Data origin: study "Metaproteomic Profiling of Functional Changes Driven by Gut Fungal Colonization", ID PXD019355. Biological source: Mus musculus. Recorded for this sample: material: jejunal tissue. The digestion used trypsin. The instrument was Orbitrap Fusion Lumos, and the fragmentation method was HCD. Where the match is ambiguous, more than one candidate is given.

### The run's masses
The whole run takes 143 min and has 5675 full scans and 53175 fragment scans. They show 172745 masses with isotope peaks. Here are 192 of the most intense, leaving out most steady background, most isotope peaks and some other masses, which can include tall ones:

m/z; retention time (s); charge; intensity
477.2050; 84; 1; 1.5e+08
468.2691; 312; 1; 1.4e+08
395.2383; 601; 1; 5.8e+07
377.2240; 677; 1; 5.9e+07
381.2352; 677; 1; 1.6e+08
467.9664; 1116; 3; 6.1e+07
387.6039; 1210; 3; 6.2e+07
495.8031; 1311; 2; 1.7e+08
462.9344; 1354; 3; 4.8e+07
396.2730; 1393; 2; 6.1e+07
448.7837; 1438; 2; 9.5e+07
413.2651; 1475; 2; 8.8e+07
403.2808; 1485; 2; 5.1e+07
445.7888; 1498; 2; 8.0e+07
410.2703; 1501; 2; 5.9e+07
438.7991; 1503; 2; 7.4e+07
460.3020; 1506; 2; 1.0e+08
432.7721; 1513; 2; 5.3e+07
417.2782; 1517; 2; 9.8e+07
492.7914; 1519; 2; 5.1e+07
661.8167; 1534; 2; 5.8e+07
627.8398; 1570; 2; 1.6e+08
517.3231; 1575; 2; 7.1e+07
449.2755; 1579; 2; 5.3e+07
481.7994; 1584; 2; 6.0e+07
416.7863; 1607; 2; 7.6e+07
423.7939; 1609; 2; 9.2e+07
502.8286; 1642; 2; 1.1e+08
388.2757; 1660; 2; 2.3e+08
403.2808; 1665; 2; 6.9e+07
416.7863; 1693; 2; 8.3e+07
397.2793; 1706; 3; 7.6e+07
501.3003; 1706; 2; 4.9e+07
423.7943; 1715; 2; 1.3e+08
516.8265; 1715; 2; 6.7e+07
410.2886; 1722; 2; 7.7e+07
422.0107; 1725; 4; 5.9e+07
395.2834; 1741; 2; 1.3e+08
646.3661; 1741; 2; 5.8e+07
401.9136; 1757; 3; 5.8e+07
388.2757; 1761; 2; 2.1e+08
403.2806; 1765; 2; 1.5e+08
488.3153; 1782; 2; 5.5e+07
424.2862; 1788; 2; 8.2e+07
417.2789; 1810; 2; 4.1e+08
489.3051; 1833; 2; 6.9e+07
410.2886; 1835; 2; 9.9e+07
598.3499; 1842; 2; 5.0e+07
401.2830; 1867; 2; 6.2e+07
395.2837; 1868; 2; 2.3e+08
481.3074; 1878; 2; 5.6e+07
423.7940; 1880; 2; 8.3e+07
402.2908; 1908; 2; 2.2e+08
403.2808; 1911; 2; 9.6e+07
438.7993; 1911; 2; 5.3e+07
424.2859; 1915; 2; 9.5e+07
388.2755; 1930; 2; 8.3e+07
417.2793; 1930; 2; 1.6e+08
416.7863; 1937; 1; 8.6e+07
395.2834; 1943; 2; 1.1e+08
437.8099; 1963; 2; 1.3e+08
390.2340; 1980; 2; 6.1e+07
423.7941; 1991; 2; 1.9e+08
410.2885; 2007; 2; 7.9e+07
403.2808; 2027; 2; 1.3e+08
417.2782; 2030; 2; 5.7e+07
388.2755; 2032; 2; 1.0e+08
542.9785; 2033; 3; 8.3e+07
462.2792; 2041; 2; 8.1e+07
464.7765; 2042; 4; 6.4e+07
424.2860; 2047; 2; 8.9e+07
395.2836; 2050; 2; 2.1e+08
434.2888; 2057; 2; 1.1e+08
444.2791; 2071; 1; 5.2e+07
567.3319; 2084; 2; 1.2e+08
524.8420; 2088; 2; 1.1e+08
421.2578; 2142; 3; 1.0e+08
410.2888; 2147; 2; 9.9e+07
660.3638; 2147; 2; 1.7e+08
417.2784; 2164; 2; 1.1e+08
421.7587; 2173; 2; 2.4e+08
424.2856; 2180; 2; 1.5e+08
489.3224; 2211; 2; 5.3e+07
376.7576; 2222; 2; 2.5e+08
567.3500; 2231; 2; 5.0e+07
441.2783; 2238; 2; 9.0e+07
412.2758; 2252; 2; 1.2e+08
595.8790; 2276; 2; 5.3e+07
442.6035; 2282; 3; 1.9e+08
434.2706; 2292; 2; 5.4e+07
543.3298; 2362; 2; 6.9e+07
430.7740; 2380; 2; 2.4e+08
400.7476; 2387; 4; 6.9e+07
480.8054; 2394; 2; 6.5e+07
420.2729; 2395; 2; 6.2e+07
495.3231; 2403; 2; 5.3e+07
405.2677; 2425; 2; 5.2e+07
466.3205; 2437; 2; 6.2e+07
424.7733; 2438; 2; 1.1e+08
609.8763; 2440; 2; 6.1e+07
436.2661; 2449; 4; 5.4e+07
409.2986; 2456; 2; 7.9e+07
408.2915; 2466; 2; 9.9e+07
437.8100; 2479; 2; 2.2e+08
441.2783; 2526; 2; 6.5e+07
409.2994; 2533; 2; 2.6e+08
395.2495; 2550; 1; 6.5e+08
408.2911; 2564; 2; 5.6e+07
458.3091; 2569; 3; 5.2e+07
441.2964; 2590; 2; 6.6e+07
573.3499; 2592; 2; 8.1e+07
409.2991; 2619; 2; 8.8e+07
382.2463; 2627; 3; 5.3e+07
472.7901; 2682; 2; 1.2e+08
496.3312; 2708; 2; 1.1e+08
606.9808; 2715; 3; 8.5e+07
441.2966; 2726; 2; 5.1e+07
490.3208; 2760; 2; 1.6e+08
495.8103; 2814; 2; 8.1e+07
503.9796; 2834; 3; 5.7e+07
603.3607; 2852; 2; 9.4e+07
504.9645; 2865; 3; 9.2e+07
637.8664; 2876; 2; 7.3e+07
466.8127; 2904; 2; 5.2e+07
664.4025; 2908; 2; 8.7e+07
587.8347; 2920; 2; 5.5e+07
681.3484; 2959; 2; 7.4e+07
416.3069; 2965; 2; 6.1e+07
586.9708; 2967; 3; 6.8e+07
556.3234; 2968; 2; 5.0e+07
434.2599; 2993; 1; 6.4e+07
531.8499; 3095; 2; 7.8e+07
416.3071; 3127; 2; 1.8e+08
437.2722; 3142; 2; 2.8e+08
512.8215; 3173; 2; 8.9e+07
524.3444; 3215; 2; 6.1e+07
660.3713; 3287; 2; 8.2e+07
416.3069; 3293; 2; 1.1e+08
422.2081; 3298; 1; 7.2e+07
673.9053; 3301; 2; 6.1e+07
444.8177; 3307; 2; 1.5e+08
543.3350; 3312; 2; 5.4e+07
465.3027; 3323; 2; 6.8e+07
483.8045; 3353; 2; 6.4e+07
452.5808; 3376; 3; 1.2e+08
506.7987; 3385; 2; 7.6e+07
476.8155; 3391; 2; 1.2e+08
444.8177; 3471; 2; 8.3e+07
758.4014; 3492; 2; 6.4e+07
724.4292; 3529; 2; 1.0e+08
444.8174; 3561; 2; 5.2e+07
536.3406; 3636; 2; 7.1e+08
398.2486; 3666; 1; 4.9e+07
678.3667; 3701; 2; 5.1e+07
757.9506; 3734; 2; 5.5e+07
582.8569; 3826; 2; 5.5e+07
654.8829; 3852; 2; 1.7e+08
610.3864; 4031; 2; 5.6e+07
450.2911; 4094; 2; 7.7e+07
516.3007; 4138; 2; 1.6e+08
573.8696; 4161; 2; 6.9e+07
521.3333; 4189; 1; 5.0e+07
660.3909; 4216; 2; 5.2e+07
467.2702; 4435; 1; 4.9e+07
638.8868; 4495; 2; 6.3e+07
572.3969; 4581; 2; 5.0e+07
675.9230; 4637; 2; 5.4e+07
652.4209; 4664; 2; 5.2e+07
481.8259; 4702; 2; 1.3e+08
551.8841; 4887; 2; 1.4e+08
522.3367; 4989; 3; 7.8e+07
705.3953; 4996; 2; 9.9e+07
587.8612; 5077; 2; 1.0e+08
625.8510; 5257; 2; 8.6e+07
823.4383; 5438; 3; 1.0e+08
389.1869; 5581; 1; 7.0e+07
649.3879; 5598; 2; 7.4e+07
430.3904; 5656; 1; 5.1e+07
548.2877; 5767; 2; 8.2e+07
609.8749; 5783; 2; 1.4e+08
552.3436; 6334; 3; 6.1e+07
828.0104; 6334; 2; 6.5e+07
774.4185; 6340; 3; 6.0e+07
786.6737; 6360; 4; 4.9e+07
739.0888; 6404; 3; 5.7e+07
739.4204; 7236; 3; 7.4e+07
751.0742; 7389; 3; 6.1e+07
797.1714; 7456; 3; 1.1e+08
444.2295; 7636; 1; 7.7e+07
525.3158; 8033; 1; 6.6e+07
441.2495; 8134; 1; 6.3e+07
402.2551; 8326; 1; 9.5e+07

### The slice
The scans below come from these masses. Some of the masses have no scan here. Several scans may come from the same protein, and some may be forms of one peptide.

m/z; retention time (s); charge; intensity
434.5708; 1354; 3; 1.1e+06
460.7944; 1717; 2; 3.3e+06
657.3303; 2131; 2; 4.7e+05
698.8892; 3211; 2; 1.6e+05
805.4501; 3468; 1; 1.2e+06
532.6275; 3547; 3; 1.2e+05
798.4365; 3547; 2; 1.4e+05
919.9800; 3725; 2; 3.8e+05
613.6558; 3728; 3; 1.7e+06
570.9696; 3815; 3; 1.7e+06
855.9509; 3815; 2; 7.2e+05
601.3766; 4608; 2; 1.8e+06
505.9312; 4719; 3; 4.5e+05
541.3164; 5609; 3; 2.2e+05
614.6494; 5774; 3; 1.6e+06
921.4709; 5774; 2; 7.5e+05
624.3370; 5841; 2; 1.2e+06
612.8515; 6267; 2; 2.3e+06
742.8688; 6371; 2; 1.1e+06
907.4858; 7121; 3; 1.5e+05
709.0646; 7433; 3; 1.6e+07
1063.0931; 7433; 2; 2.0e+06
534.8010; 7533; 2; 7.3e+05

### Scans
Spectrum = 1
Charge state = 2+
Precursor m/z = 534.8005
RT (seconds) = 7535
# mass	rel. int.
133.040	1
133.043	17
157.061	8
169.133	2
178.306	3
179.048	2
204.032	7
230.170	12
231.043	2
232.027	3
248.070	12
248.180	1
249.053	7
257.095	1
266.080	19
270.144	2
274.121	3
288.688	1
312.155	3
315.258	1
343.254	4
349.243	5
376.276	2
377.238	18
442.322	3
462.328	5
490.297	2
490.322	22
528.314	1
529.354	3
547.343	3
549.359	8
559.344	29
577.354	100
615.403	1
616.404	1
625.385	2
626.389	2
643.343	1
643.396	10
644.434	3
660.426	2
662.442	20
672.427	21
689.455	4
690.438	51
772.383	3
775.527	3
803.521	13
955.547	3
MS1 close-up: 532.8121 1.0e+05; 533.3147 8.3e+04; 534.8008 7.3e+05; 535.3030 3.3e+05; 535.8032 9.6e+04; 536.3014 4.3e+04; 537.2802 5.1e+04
Potential peptides:
#1 [TMT6plex]-FLSILC[Carbamidomethyl]S: 95%
Source protein: Annexin A4 (Anxa4, P97429)
Peak labels: C(cam) immonium (133.043), tag ion (230.170), y2-H2O (248.070), y2 (266.080), LC[Carbamidomethyl] internal (274.121), a1 (349.243), b1 (377.238), a2 (462.328), b2 (490.322), a3 (549.359), b3-H2O (559.344), b3 (577.354), a4 (662.442), b4-H2O (672.427), b4 (690.438), a5 (775.527), b5 (803.521)

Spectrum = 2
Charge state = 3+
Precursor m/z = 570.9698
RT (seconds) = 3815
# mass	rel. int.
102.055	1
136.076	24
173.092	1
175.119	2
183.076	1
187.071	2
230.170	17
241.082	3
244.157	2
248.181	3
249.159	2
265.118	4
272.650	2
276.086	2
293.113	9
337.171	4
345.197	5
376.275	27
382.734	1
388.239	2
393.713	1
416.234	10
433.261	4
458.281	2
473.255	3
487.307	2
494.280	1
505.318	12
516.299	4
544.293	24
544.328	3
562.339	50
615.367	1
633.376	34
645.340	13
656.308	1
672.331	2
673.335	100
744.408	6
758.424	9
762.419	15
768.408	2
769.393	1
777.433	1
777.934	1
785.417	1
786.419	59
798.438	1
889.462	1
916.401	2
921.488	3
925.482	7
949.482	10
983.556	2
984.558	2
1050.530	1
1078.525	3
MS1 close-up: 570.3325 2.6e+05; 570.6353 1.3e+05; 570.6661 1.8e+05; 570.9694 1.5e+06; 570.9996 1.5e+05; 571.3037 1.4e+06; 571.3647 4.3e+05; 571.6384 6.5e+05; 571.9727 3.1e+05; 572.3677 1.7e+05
Potential peptides:
#1 [TMT6plex]-DAQELYEAGEK[TMT6plex]: 99%
Source protein: Annexin A4 (Anxa4, P97429)
Peak labels: E immonium (102.055), Y immonium (136.076), GE internal (187.071), tag ion (230.170), y2-H2O 2+ (244.157), YE-CO internal (265.118), YE internal (293.113), b1 (345.197), y1 (376.275), a2 (388.239), b2 (416.234), y2-H2O (487.307), y2 (505.318), a3 (516.299), b3 (544.293), y3-H2O (544.328), y3 (562.339), y4-H2O (615.367), y4 (633.376), a4 (645.340), b4-NH3 (656.308), b4 (673.335), y5-H2O (744.408), a5 (758.424), y5 (762.419), b5-H2O (768.408), b5-NH3 (769.393), b5 (786.419), a6 (921.488), y6 (925.482), b6 (949.482), a7 (1050.530), b7 (1078.525)

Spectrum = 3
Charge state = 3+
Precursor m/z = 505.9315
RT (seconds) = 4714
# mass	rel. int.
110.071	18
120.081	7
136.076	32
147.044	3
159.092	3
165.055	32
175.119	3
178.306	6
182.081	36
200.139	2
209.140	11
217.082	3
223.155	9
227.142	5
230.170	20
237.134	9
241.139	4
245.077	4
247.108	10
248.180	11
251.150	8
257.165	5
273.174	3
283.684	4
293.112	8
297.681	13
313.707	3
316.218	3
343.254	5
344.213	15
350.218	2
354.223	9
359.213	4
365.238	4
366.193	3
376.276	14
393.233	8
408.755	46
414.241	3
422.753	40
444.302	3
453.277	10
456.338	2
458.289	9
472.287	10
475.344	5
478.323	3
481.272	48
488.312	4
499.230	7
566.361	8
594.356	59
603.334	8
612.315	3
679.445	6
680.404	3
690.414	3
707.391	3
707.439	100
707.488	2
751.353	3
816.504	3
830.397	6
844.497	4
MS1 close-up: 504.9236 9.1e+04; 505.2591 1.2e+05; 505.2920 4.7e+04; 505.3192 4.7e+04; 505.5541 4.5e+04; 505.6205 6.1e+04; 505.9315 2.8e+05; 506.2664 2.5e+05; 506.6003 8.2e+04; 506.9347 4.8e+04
Potential peptides:
#1 [TMT6plex]-NHLLHVFDEY: 99%
Source protein: Annexin A4 (Anxa4, P97429)
Peak labels: H immonium (110.071), F immonium (120.081), Y immonium (136.076), y1 (182.081), HV-CO internal (209.140), DE-CO internal (217.082), HL-CO internal (223.155), tag ion (230.170), HV internal (237.134), b2 2+ (241.139), DE internal (245.077), HL internal (251.150), y2-H2O (293.112), b3 2+ (297.681), a1 (316.218), b1 (344.213), LHV internal (350.218), b4 2+ (354.223), b5-NH3 2+ (414.241), b5 2+ (422.753), a2 (453.277), b6 2+ (472.287), b2 (481.272), HVFD internal (499.230), a3 (566.361), b3 (594.356), b8 2+ (603.334), a4 (679.445), b4-NH3 (690.414), b4 (707.439), a5 (816.504), b5 (844.497)

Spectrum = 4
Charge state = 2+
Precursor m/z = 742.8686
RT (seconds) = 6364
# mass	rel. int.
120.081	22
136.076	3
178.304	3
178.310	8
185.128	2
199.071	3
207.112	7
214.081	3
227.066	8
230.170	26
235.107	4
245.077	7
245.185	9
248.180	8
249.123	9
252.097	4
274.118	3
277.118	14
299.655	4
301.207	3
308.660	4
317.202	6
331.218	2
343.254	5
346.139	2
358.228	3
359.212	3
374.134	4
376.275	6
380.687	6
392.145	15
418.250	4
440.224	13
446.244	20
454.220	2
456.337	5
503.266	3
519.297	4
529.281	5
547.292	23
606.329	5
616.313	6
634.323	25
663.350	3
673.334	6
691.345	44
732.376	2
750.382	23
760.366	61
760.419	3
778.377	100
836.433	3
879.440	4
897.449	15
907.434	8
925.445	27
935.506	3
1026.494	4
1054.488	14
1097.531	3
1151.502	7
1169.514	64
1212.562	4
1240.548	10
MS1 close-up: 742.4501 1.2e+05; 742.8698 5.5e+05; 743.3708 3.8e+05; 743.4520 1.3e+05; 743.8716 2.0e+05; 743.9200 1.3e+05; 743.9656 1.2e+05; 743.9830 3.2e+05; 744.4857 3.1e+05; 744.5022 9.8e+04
Potential peptides:
#1 [TMT6plex]-SETSGSFEDALL: 99%
Source protein: Annexin A4 (Anxa4, P97429)
Peak labels: F immonium (120.081), AL internal (185.128), SF-CO internal (207.112), ED-H2O internal (227.066), tag ion (230.170), SF internal (235.107), ED internal (245.077), y2 (245.185), FE-CO internal (249.123), FE internal (277.118), b1 (317.202), FED-H2O internal (374.134), FED internal (392.145), a2 (418.250), b2 (446.244), a3 (519.297), b3-H2O (529.281), b3 (547.292), a4 (606.329), b4-H2O (616.313), b4 (634.323), a5 (663.350), b5-H2O (673.334), b5 (691.345), a6 (750.382), b6-H2O (760.366), b6 (778.377), a7 (897.449), b7-H2O (907.434), b7 (925.445), a8 (1026.494), b8 (1054.488), b9-H2O (1151.502), b9 (1169.514), a10 (1212.562), b10 (1240.548)

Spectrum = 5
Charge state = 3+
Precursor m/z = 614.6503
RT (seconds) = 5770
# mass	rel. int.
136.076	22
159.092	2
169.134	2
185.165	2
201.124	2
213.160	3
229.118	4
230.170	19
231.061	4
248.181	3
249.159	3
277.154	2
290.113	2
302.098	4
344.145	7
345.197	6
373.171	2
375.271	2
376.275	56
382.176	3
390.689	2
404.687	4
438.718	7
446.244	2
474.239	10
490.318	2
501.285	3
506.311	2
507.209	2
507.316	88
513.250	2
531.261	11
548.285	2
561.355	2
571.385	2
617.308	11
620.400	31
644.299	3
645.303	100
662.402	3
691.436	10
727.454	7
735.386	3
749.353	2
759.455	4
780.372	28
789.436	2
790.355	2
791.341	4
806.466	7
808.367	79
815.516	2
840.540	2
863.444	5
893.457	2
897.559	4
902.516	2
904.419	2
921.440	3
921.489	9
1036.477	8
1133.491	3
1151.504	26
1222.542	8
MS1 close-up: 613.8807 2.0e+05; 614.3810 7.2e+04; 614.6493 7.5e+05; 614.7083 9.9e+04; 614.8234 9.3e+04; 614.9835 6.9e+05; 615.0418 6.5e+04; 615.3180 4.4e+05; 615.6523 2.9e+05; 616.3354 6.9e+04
Potential peptides:
#1 [TMT6plex]-DEGNYLDDALMK[TMT6plex]: 99%
Source protein: Annexin A4 (Anxa4, P97429)
Peak labels: Y immonium (136.076), LD-CO internal (201.124), LD internal (229.118), tag ion (230.170), DD internal (231.061), YL-CO internal (249.159), YL internal (277.154), DDA internal (302.098), LDD internal (344.145), b1 (345.197), y1 (376.275), a2 (446.244), b2 (474.239), YLDD internal (507.209), y2 (507.316), b3-H2O (513.250), b3 (531.261), a4 (617.308), y3 (620.400), b4 (645.303), y4 (691.436), a5 (780.372), y5-NH3 (789.436), b5-H2O (790.355), b5-NH3 (791.341), y5 (806.466), b5 (808.367), b6-NH3 (904.419), y6 (921.489), b7 (1036.477), b8-H2O (1133.491), b8 (1151.504), b9 (1222.542)
Looks chimeric with: [TMT6plex]-EAALILGVSPTANK[TMT6plex], charge 3, m/z 614.71; its peaks: y2 (490.318), b3 (501.285), y3 (561.355), y4 (662.402), b5 (727.454), y5 (759.455), b6 (840.540), b7 (897.559)

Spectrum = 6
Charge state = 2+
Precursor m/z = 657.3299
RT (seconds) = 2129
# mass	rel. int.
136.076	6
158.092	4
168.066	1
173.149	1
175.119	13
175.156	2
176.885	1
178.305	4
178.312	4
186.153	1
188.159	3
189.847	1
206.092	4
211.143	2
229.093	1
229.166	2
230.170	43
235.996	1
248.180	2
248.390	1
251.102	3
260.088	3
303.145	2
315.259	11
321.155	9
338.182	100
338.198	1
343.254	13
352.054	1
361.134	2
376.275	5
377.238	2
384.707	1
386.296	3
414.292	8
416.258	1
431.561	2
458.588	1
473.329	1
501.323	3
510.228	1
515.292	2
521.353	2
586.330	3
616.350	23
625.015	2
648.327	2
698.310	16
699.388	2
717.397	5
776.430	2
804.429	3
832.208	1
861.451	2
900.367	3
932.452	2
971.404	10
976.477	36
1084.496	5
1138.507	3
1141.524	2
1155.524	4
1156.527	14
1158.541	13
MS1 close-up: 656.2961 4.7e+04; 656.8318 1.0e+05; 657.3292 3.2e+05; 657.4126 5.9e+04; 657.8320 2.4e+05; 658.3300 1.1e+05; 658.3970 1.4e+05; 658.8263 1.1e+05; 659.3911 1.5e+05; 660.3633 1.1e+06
Potential peptides:
#1 [TMT6plex]-IASDTSGDYR: 99%
Source protein: Annexin A7 (Anxa7, Q07076)
Peak labels: Y immonium (136.076), y1-NH3 (158.092), y1 (175.119), tag ion (230.170), SGD internal (260.088), a1 (315.259), y2-NH3 (321.155), y2 (338.182), b1 (343.254), DTSG internal (361.134), a2 (386.296), b2 (414.292), a3 (473.329), b3 (501.323), y4 (510.228), b4 (616.350), parent-H2O 2+ (648.327), y6 (698.310), b5-H2O (699.388), b5 (717.397), a6 (776.430), b6 (804.429), b7 (861.451), y8 (900.367), y9 (971.404), b8 (976.477)

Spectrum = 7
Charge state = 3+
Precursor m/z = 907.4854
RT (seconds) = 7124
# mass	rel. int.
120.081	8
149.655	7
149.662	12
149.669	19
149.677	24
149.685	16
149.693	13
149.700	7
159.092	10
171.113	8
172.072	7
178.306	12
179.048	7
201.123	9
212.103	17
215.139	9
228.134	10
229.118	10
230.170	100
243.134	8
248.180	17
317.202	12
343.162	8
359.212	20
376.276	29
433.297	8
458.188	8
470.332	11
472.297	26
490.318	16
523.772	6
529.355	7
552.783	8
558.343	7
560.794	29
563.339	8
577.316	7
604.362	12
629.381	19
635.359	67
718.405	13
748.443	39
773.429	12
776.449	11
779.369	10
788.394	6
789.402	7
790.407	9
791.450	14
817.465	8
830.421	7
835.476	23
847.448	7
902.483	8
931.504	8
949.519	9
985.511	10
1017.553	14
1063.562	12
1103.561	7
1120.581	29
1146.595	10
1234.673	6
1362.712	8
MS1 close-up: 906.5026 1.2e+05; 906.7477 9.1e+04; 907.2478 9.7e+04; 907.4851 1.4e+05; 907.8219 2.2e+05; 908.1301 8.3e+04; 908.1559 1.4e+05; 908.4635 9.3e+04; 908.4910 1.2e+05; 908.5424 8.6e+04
Potential peptides:
#1 [TMT6plex]-ELYLSNNGIEVIEGLENNNK[TMT6plex]: 99%
Source protein: Protein phosphatase 1 regulatory subunit 7 (Ppp1r7, Q3UM45)
Peak labels: tag ion (230.170), b1 (359.212), y1 (376.276), b2 (472.297), y2 (490.318), y3 (604.362), b3 (635.359), y4 (718.405), b4 (748.443), b5-H2O (817.465), y5-NH3 (830.421), b5 (835.476), y5 (847.448), b6-H2O (931.504), b6 (949.519), y7 (1017.553), b7 (1063.562), b8-NH3 (1103.561), b8 (1120.581), y8 (1146.595), b10 (1362.712)

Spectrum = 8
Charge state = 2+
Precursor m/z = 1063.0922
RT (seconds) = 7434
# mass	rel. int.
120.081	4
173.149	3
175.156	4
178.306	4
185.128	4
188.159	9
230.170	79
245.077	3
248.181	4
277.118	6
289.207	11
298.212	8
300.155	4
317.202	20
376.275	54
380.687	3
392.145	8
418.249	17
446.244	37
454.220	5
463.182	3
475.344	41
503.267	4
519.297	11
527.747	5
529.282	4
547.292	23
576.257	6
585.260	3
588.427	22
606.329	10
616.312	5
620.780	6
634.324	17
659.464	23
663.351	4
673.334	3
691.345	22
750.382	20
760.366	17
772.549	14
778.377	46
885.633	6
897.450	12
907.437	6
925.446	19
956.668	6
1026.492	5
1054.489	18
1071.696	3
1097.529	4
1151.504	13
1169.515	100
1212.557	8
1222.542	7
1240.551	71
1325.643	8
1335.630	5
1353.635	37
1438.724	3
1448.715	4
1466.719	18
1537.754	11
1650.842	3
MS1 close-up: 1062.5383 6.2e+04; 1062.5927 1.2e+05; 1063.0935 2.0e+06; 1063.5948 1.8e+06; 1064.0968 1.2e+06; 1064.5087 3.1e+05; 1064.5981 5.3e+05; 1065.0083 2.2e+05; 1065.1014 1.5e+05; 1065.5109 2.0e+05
Relative to scan 4, the neutral mass is about 640.45 Da heavier. The peaks in common include that scan's b3, b4, b5, b6, b7, b8, b9 and b10. Moved by the same mass: scan 4's y2 to 885.633 (y6 here).
Potential peptides:
#1 [TMT6plex]-SETSGSFEDALLAIVK[TMT6plex]: 99%
Source protein: Annexin A4 (Anxa4, P97429)
Peak labels: F immonium (120.081), AL internal (185.128), tag ion (230.170), ED internal (245.077), FE internal (277.118), a1 (289.207), ALL internal (298.212), DAL internal (300.155), b1 (317.202), y1 (376.275), FED internal (392.145), a2 (418.249), b2 (446.244), FEDA internal (463.182), y2 (475.344), a3 (519.297), b3-H2O (529.282), b3 (547.292), y3 (588.427), a4 (606.329), b4-H2O (616.312), b4 (634.324), y4 (659.464), a5 (663.351), b5-H2O (673.334), b5 (691.345), a6 (750.382), b6-H2O (760.366), y5 (772.549), b6 (778.377), y6 (885.633), a7 (897.450), b7-H2O (907.437), b7 (925.446), y7 (956.668), a8 (1026.492), b8 (1054.489), y8 (1071.696), b9-H2O (1151.504), b9 (1169.515), a10 (1212.557), b10-H2O (1222.542), b10 (1240.551), a11 (1325.643), b11-H2O (1335.630), b11 (1353.635), a12 (1438.724), b12-H2O (1448.715), b12 (1466.719), b13 (1537.754), b14 (1650.842)

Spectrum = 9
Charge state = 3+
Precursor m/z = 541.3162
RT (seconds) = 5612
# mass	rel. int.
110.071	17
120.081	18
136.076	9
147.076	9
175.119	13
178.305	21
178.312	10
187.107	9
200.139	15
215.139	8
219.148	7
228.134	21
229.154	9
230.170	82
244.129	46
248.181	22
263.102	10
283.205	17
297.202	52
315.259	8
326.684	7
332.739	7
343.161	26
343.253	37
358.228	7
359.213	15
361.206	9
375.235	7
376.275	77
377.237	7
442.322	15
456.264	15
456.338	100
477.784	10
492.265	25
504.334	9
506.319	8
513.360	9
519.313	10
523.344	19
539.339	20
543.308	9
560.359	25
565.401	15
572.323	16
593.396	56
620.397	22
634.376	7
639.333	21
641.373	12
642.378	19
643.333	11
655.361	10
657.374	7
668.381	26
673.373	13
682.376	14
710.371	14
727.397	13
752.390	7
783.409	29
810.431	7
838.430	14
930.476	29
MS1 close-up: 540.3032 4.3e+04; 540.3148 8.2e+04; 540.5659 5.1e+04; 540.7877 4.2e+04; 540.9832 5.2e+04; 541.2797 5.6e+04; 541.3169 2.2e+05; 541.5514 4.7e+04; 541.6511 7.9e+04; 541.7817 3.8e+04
Potential peptides:
#1 [TMT6plex]-LLHVFDEYK[TMT6plex]: 99%
Source protein: Annexin A4 (Anxa4, P97429)
Peak labels: H immonium (110.071), F immonium (120.081), Y immonium (136.076), tag ion (230.170), FD internal (263.102), b3 2+ (297.202), a1 (315.259), b1 (343.253), y1 (376.275), b2 (456.338), b6 2+ (477.784), y2 (539.339), a3 (565.401), b3 (593.396), y3 (668.381), y4 (783.409), y5 (930.476)

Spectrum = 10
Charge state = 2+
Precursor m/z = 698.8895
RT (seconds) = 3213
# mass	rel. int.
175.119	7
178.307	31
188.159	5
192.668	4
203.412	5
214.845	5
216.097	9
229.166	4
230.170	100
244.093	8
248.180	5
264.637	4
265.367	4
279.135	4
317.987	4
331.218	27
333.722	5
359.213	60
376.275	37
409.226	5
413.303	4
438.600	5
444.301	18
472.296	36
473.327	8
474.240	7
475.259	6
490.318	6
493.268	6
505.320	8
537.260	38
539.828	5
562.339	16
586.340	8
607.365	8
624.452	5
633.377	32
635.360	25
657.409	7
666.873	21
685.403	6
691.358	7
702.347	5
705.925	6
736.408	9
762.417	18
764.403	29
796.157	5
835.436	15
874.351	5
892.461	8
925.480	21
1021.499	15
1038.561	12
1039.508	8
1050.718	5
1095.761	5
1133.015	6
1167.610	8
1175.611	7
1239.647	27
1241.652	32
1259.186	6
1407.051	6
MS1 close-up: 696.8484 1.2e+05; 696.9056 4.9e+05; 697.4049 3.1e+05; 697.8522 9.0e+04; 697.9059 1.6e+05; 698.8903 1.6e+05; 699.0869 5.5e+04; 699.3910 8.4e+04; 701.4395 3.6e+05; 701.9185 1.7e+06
Relative to scan 2, the neutral mass is about 314.12 Da lighter. The peaks in common include that scan's y1, y2, y3, y4, y5 and y6. Shifted by that mass: that scan's b4 to 359.213 (b1 here), b5 to 472.296 (b2 here), b6 to 635.360 (b3 here), b7 to 764.403 (b4 here).
Potential peptides:
#1 [TMT6plex]-ELYEAGEK[TMT6plex]: 99%
Source protein: Annexin A4 (Anxa4, P97429)
Peak labels: tag ion (230.170), a1 (331.218), b1 (359.213), y1 (376.275), a2 (444.301), b2 (472.296), y2 (505.320), y3 (562.339), a3 (607.365), y4 (633.377), b3 (635.360), a4 (736.408), y5 (762.417), b4 (764.403), b5 (835.436), b6 (892.461), y6 (925.480), b7 (1021.499), y7 (1038.561)

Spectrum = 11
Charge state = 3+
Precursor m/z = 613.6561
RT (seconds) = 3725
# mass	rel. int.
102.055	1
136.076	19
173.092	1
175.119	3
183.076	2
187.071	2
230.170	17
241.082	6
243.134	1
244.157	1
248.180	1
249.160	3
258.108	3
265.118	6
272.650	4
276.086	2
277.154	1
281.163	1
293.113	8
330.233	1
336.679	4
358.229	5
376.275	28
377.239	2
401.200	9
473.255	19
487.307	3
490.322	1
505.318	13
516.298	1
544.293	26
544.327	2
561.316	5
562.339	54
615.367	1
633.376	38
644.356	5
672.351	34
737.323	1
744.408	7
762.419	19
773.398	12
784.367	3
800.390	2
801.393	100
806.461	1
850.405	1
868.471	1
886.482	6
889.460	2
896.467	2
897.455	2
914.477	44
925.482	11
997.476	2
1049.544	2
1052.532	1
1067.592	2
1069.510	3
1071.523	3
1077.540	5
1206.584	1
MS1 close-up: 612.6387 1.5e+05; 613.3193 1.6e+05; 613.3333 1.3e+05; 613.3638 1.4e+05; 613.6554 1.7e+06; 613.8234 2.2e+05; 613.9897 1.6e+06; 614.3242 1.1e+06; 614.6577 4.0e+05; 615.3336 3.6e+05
Relative to scan 2, the neutral mass is about 128.06 Da heavier. The peaks in common include that scan's y1, y2, y3, y4, y5 and y6. Moved by the same mass: scan 2's b1 to 473.255 (b2 here), b2 to 544.293 (b3 here), b3 to 672.351 (b4 here), b4 to 801.393 (b5 here), b5 to 914.477 (b6 here).
Potential peptides:
#1 [TMT6plex]-QDAQELYEAGEK[TMT6plex]: 99%
Source protein: Annexin A4 (Anxa4, P97429)
Peak labels: E immonium (102.055), Y immonium (136.076), DA internal (187.071), tag ion (230.170), EL internal (243.134), y2-H2O 2+ (244.157), LY-CO internal (249.160), QE internal (258.108), YE-CO internal (265.118), LY internal (277.154), YE internal (293.113), a1 (330.233), b1 (358.229), y1 (376.275), b2 (473.255), y2-H2O (487.307), y2 (505.318), a3 (516.298), b3 (544.293), y3-H2O (544.327), y3 (562.339), y4-H2O (615.367), y4 (633.376), a4 (644.356), b4 (672.351), y5-H2O (744.408), y5 (762.419), a5 (773.398), b5-NH3 (784.367), b5 (801.393), a6 (886.482), b6-H2O (896.467), b6-NH3 (897.455), b6 (914.477), y6 (925.482), a7 (1049.544), b7 (1077.540), b8 (1206.584)

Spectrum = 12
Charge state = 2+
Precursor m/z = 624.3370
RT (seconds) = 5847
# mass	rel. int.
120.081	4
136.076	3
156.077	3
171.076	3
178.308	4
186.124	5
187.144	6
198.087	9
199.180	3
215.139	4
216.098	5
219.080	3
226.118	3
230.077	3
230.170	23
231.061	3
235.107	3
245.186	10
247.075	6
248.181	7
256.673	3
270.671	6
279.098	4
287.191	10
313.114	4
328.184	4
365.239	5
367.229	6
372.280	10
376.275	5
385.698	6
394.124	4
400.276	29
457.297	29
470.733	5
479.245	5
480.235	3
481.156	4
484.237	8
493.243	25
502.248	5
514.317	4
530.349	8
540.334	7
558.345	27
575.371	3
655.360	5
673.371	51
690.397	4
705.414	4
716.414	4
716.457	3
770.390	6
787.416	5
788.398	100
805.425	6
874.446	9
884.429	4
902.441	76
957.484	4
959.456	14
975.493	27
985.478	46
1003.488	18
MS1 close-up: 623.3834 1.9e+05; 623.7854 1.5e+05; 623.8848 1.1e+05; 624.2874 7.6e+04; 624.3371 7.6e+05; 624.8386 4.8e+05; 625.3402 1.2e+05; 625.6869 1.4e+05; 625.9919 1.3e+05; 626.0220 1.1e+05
Potential peptides:
#1 [TMT6plex]-GLGTDDNTLI: 99%
Source protein: Annexin A4 (Anxa4, P97429)
Peak labels: TL-CO internal (187.144), NT-H2O internal (198.087), TL internal (215.139), NT internal (216.098), DN internal (230.077), tag ion (230.170), DD internal (231.061), y2 (245.186), b1 (287.191), a2 (372.280), b2 (400.276), b3 (457.297), a4 (530.349), b4-H2O (540.334), b4 (558.345), b5-H2O (655.360), b5 (673.371), b6-H2O (770.390), b6 (788.398), a7 (874.446), b7-H2O (884.429), b7 (902.441), a8 (975.493), b8-H2O (985.478), b8 (1003.488)

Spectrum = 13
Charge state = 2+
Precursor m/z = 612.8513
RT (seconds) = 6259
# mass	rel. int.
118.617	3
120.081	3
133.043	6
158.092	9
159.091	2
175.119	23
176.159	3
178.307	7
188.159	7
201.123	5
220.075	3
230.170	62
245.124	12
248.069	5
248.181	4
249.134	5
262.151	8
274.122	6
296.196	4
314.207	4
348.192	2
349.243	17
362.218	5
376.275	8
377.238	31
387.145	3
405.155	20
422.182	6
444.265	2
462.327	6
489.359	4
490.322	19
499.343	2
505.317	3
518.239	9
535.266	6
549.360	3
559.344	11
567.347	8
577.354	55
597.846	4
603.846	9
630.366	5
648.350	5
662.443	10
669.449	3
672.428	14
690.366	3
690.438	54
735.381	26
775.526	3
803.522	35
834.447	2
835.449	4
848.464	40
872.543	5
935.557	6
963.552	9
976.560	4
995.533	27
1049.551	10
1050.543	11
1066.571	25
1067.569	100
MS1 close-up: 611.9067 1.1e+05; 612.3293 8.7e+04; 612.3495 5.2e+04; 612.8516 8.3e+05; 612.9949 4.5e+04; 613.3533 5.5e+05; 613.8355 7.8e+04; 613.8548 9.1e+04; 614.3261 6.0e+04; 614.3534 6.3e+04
Against scan 1, the neutral mass is about 156.10 Da heavier. Recurring here: scan 1's b1, b2, b3, b4 and b5. Shifted by that mass: that scan's y2 to 422.182 (y3 here).
Potential peptides:
#1 [TMT6plex]-FLSILC[Carbamidomethyl]SR: 99%
Source protein: Annexin A4 (Anxa4, P97429)
Peak labels: F immonium (120.081), C(cam) immonium (133.043), y1-NH3 (158.092), y1 (175.119), LS internal (201.123), C[Carbamidomethyl]S-CO internal (220.075), tag ion (230.170), y2-NH3 (245.124), C[Carbamidomethyl]S internal (248.069), y2 (262.151), LC[Carbamidomethyl] internal (274.122), LSI-H2O internal (296.196), LSI internal (314.207), a1 (349.243), b1 (377.238), y3-NH3 (405.155), y3 (422.182), a2 (462.327), b2 (490.322), y4-NH3 (518.239), y4 (535.266), a3 (549.360), b3-H2O (559.344), b3 (577.354), parent-H2O 2+ (603.846), y5 (648.350), a4 (662.443), b4-H2O (672.428), b4 (690.438), y6 (735.381), a5 (775.526), b5 (803.522), y7 (848.464), a6 (935.557), b6 (963.552)

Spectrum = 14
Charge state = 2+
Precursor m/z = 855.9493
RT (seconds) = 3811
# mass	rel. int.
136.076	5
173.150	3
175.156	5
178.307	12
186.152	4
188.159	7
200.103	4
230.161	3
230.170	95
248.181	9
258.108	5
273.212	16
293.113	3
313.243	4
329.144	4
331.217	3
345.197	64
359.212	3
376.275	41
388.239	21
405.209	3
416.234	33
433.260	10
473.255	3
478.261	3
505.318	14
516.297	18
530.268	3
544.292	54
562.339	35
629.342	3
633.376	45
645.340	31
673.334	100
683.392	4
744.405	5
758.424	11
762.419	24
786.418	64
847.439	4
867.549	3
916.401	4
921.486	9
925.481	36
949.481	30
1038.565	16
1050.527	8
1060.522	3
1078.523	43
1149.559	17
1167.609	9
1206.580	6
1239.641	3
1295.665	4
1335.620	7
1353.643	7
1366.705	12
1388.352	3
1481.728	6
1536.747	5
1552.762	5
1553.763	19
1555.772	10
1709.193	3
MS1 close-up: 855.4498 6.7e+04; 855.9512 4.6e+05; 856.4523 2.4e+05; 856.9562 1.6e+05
Same neutral mass as scan 2, at another charge and at about the same time. The peaks in common include scan 2's b6, b7, y1, y2, y3, y4, y5 and y6.
Potential peptides:
#1 [TMT6plex]-DAQELYEAGEK[TMT6plex]: 99%
Source protein: Annexin A4 (Anxa4, P97429)
Peak labels: Y immonium (136.076), AQ internal (200.103), tag ion (230.170), QE internal (258.108), YE internal (293.113), AQE internal (329.144), b1 (345.197), y1 (376.275), a2 (388.239), b2 (416.234), y2 (505.318), a3 (516.297), b3 (544.292), y3 (562.339), y4 (633.376), a4 (645.340), b4 (673.334), y5-H2O (744.405), a5 (758.424), y5 (762.419), b5 (786.418), parent-NH3 2+ (847.439), a6 (921.486), y6 (925.481), b6 (949.481), y7 (1038.565), a7 (1050.527), b7-H2O (1060.522), b7 (1078.523), b8 (1149.559), y8 (1167.609), b9 (1206.580), y9 (1295.665), b10 (1335.620), y10 (1366.705)

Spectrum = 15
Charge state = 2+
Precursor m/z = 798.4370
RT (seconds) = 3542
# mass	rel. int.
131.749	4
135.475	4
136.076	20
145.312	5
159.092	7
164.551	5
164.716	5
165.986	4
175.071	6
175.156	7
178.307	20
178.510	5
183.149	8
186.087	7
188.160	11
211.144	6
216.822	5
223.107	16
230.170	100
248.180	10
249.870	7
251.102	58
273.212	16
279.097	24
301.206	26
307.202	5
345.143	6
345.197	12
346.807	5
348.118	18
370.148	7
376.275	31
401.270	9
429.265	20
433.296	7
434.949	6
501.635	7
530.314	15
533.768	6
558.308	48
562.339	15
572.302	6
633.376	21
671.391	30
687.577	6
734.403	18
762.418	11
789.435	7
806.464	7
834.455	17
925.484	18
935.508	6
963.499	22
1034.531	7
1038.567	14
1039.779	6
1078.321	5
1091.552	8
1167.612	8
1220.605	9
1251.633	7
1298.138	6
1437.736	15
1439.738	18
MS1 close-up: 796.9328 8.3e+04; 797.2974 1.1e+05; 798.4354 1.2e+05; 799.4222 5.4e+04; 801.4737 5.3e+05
Compared with scan 14, this peptide measures about 115.02 Da lighter. Shared peaks include that scan's y1, y3, y4, y5, y6, y7 and y8. Moved by the same mass: scan 14's b2 to 301.206 (b1 here), b3 to 429.265 (b2 here), b4 to 558.308 (b3 here), b5 to 671.391 (b4 here), b6 to 834.455 (b5 here).
Potential peptides:
#1 [TMT6plex]-AQELYEAGEK[TMT6plex]: 99%
Source protein: Annexin A4 (Anxa4, P97429)
Peak labels: Y immonium (136.076), tag ion (230.170), a1 (273.212), b1 (301.206), y1 (376.275), a2 (401.270), b2 (429.265), a3 (530.314), b3 (558.308), y3 (562.339), y4 (633.376), b4 (671.391), y5 (762.418), parent-H2O 2+ (789.435), a5 (806.464), b5 (834.455), y6 (925.484), a6 (935.508), b6 (963.499), b7 (1034.531), y7 (1038.567), b8 (1091.552), y8 (1167.612), b9 (1220.605)

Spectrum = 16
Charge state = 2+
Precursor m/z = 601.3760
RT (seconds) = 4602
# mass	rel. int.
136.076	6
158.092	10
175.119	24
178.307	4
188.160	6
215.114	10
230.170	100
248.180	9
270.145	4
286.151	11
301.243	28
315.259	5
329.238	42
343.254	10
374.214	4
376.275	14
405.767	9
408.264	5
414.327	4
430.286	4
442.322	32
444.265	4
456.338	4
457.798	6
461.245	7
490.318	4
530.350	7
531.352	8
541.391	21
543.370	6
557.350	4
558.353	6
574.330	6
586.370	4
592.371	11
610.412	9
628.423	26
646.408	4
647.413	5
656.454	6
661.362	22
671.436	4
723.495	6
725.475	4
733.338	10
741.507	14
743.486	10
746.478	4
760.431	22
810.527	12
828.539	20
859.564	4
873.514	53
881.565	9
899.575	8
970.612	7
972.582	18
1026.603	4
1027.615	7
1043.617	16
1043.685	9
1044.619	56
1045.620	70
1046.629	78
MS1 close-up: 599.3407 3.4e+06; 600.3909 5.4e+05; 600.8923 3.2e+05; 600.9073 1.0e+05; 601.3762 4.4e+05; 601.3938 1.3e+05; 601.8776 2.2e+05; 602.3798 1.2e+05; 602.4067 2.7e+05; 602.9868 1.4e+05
Potential peptides:
#1 [TMT6plex]-VLVSLSAAGR: 99%
Source protein: Annexin A4 (Anxa4, P97429)
Peak labels: y1-NH3 (158.092), y1 (175.119), y2-NH3 (215.114), tag ion (230.170), y3-NH3 (286.151), a1 (301.243), b1 (329.238), y4 (374.214), a2 (414.327), b2 (442.322), y5 (461.245), b3 (541.391), y6 (574.330), parent-H2O 2+ (592.371), b4-H2O (610.412), b4 (628.423), y7 (661.362), b5-H2O (723.495), b5 (741.507), y8 (760.431), b6-H2O (810.527), b6 (828.539), y9 (873.514), b7-H2O (881.565), b7 (899.575), b8 (970.612)

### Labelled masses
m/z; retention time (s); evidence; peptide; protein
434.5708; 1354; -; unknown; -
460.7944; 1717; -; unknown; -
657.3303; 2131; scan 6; [TMT6plex]-IASDTSGDYR; Anxa7
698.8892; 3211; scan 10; [TMT6plex]-ELYEAGEK[TMT6plex]; Anxa4
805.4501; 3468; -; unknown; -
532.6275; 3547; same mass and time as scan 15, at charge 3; [TMT6plex]-AQELYEAGEK[TMT6plex]; Anxa4
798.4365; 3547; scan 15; [TMT6plex]-AQELYEAGEK[TMT6plex]; Anxa4
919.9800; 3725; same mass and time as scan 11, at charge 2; [TMT6plex]-QDAQELYEAGEK[TMT6plex]; Anxa4
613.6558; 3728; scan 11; [TMT6plex]-QDAQELYEAGEK[TMT6plex]; Anxa4
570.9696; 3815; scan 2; [TMT6plex]-DAQELYEAGEK[TMT6plex]; Anxa4
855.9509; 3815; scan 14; [TMT6plex]-DAQELYEAGEK[TMT6plex]; Anxa4
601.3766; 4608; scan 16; [TMT6plex]-VLVSLSAAGR; Anxa4
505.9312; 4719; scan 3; [TMT6plex]-NHLLHVFDEY; Anxa4
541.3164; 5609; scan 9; [TMT6plex]-LLHVFDEYK[TMT6plex]; Anxa4
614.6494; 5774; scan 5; [TMT6plex]-DEGNYLDDALMK[TMT6plex]; Anxa4
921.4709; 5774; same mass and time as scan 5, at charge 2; [TMT6plex]-DEGNYLDDALMK[TMT6plex]; Anxa4
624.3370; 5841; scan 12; [TMT6plex]-GLGTDDNTLI; Anxa4
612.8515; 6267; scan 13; [TMT6plex]-FLSILC[Carbamidomethyl]SR; Anxa4
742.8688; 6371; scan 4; [TMT6plex]-SETSGSFEDALL; Anxa4
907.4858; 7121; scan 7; [TMT6plex]-ELYLSNNGIEVIEGLENNNK[TMT6plex]; Ppp1r7
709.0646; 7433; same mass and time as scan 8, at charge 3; [TMT6plex]-SETSGSFEDALLAIVK[TMT6plex]; Anxa4
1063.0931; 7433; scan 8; [TMT6plex]-SETSGSFEDALLAIVK[TMT6plex]; Anxa4
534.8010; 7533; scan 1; [TMT6plex]-FLSILC[Carbamidomethyl]S; Anxa4

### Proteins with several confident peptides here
- Scans 1, 2, 3, 4, 5, 8, 9, 10, 11, 12, 13, 14, 15 and 16: 13 peptides of Annexin A4 (Anxa4, P97429). These scans cover residues 151-184, 193-200, 203-213, 226-241 and 260-269 of its 319 residues.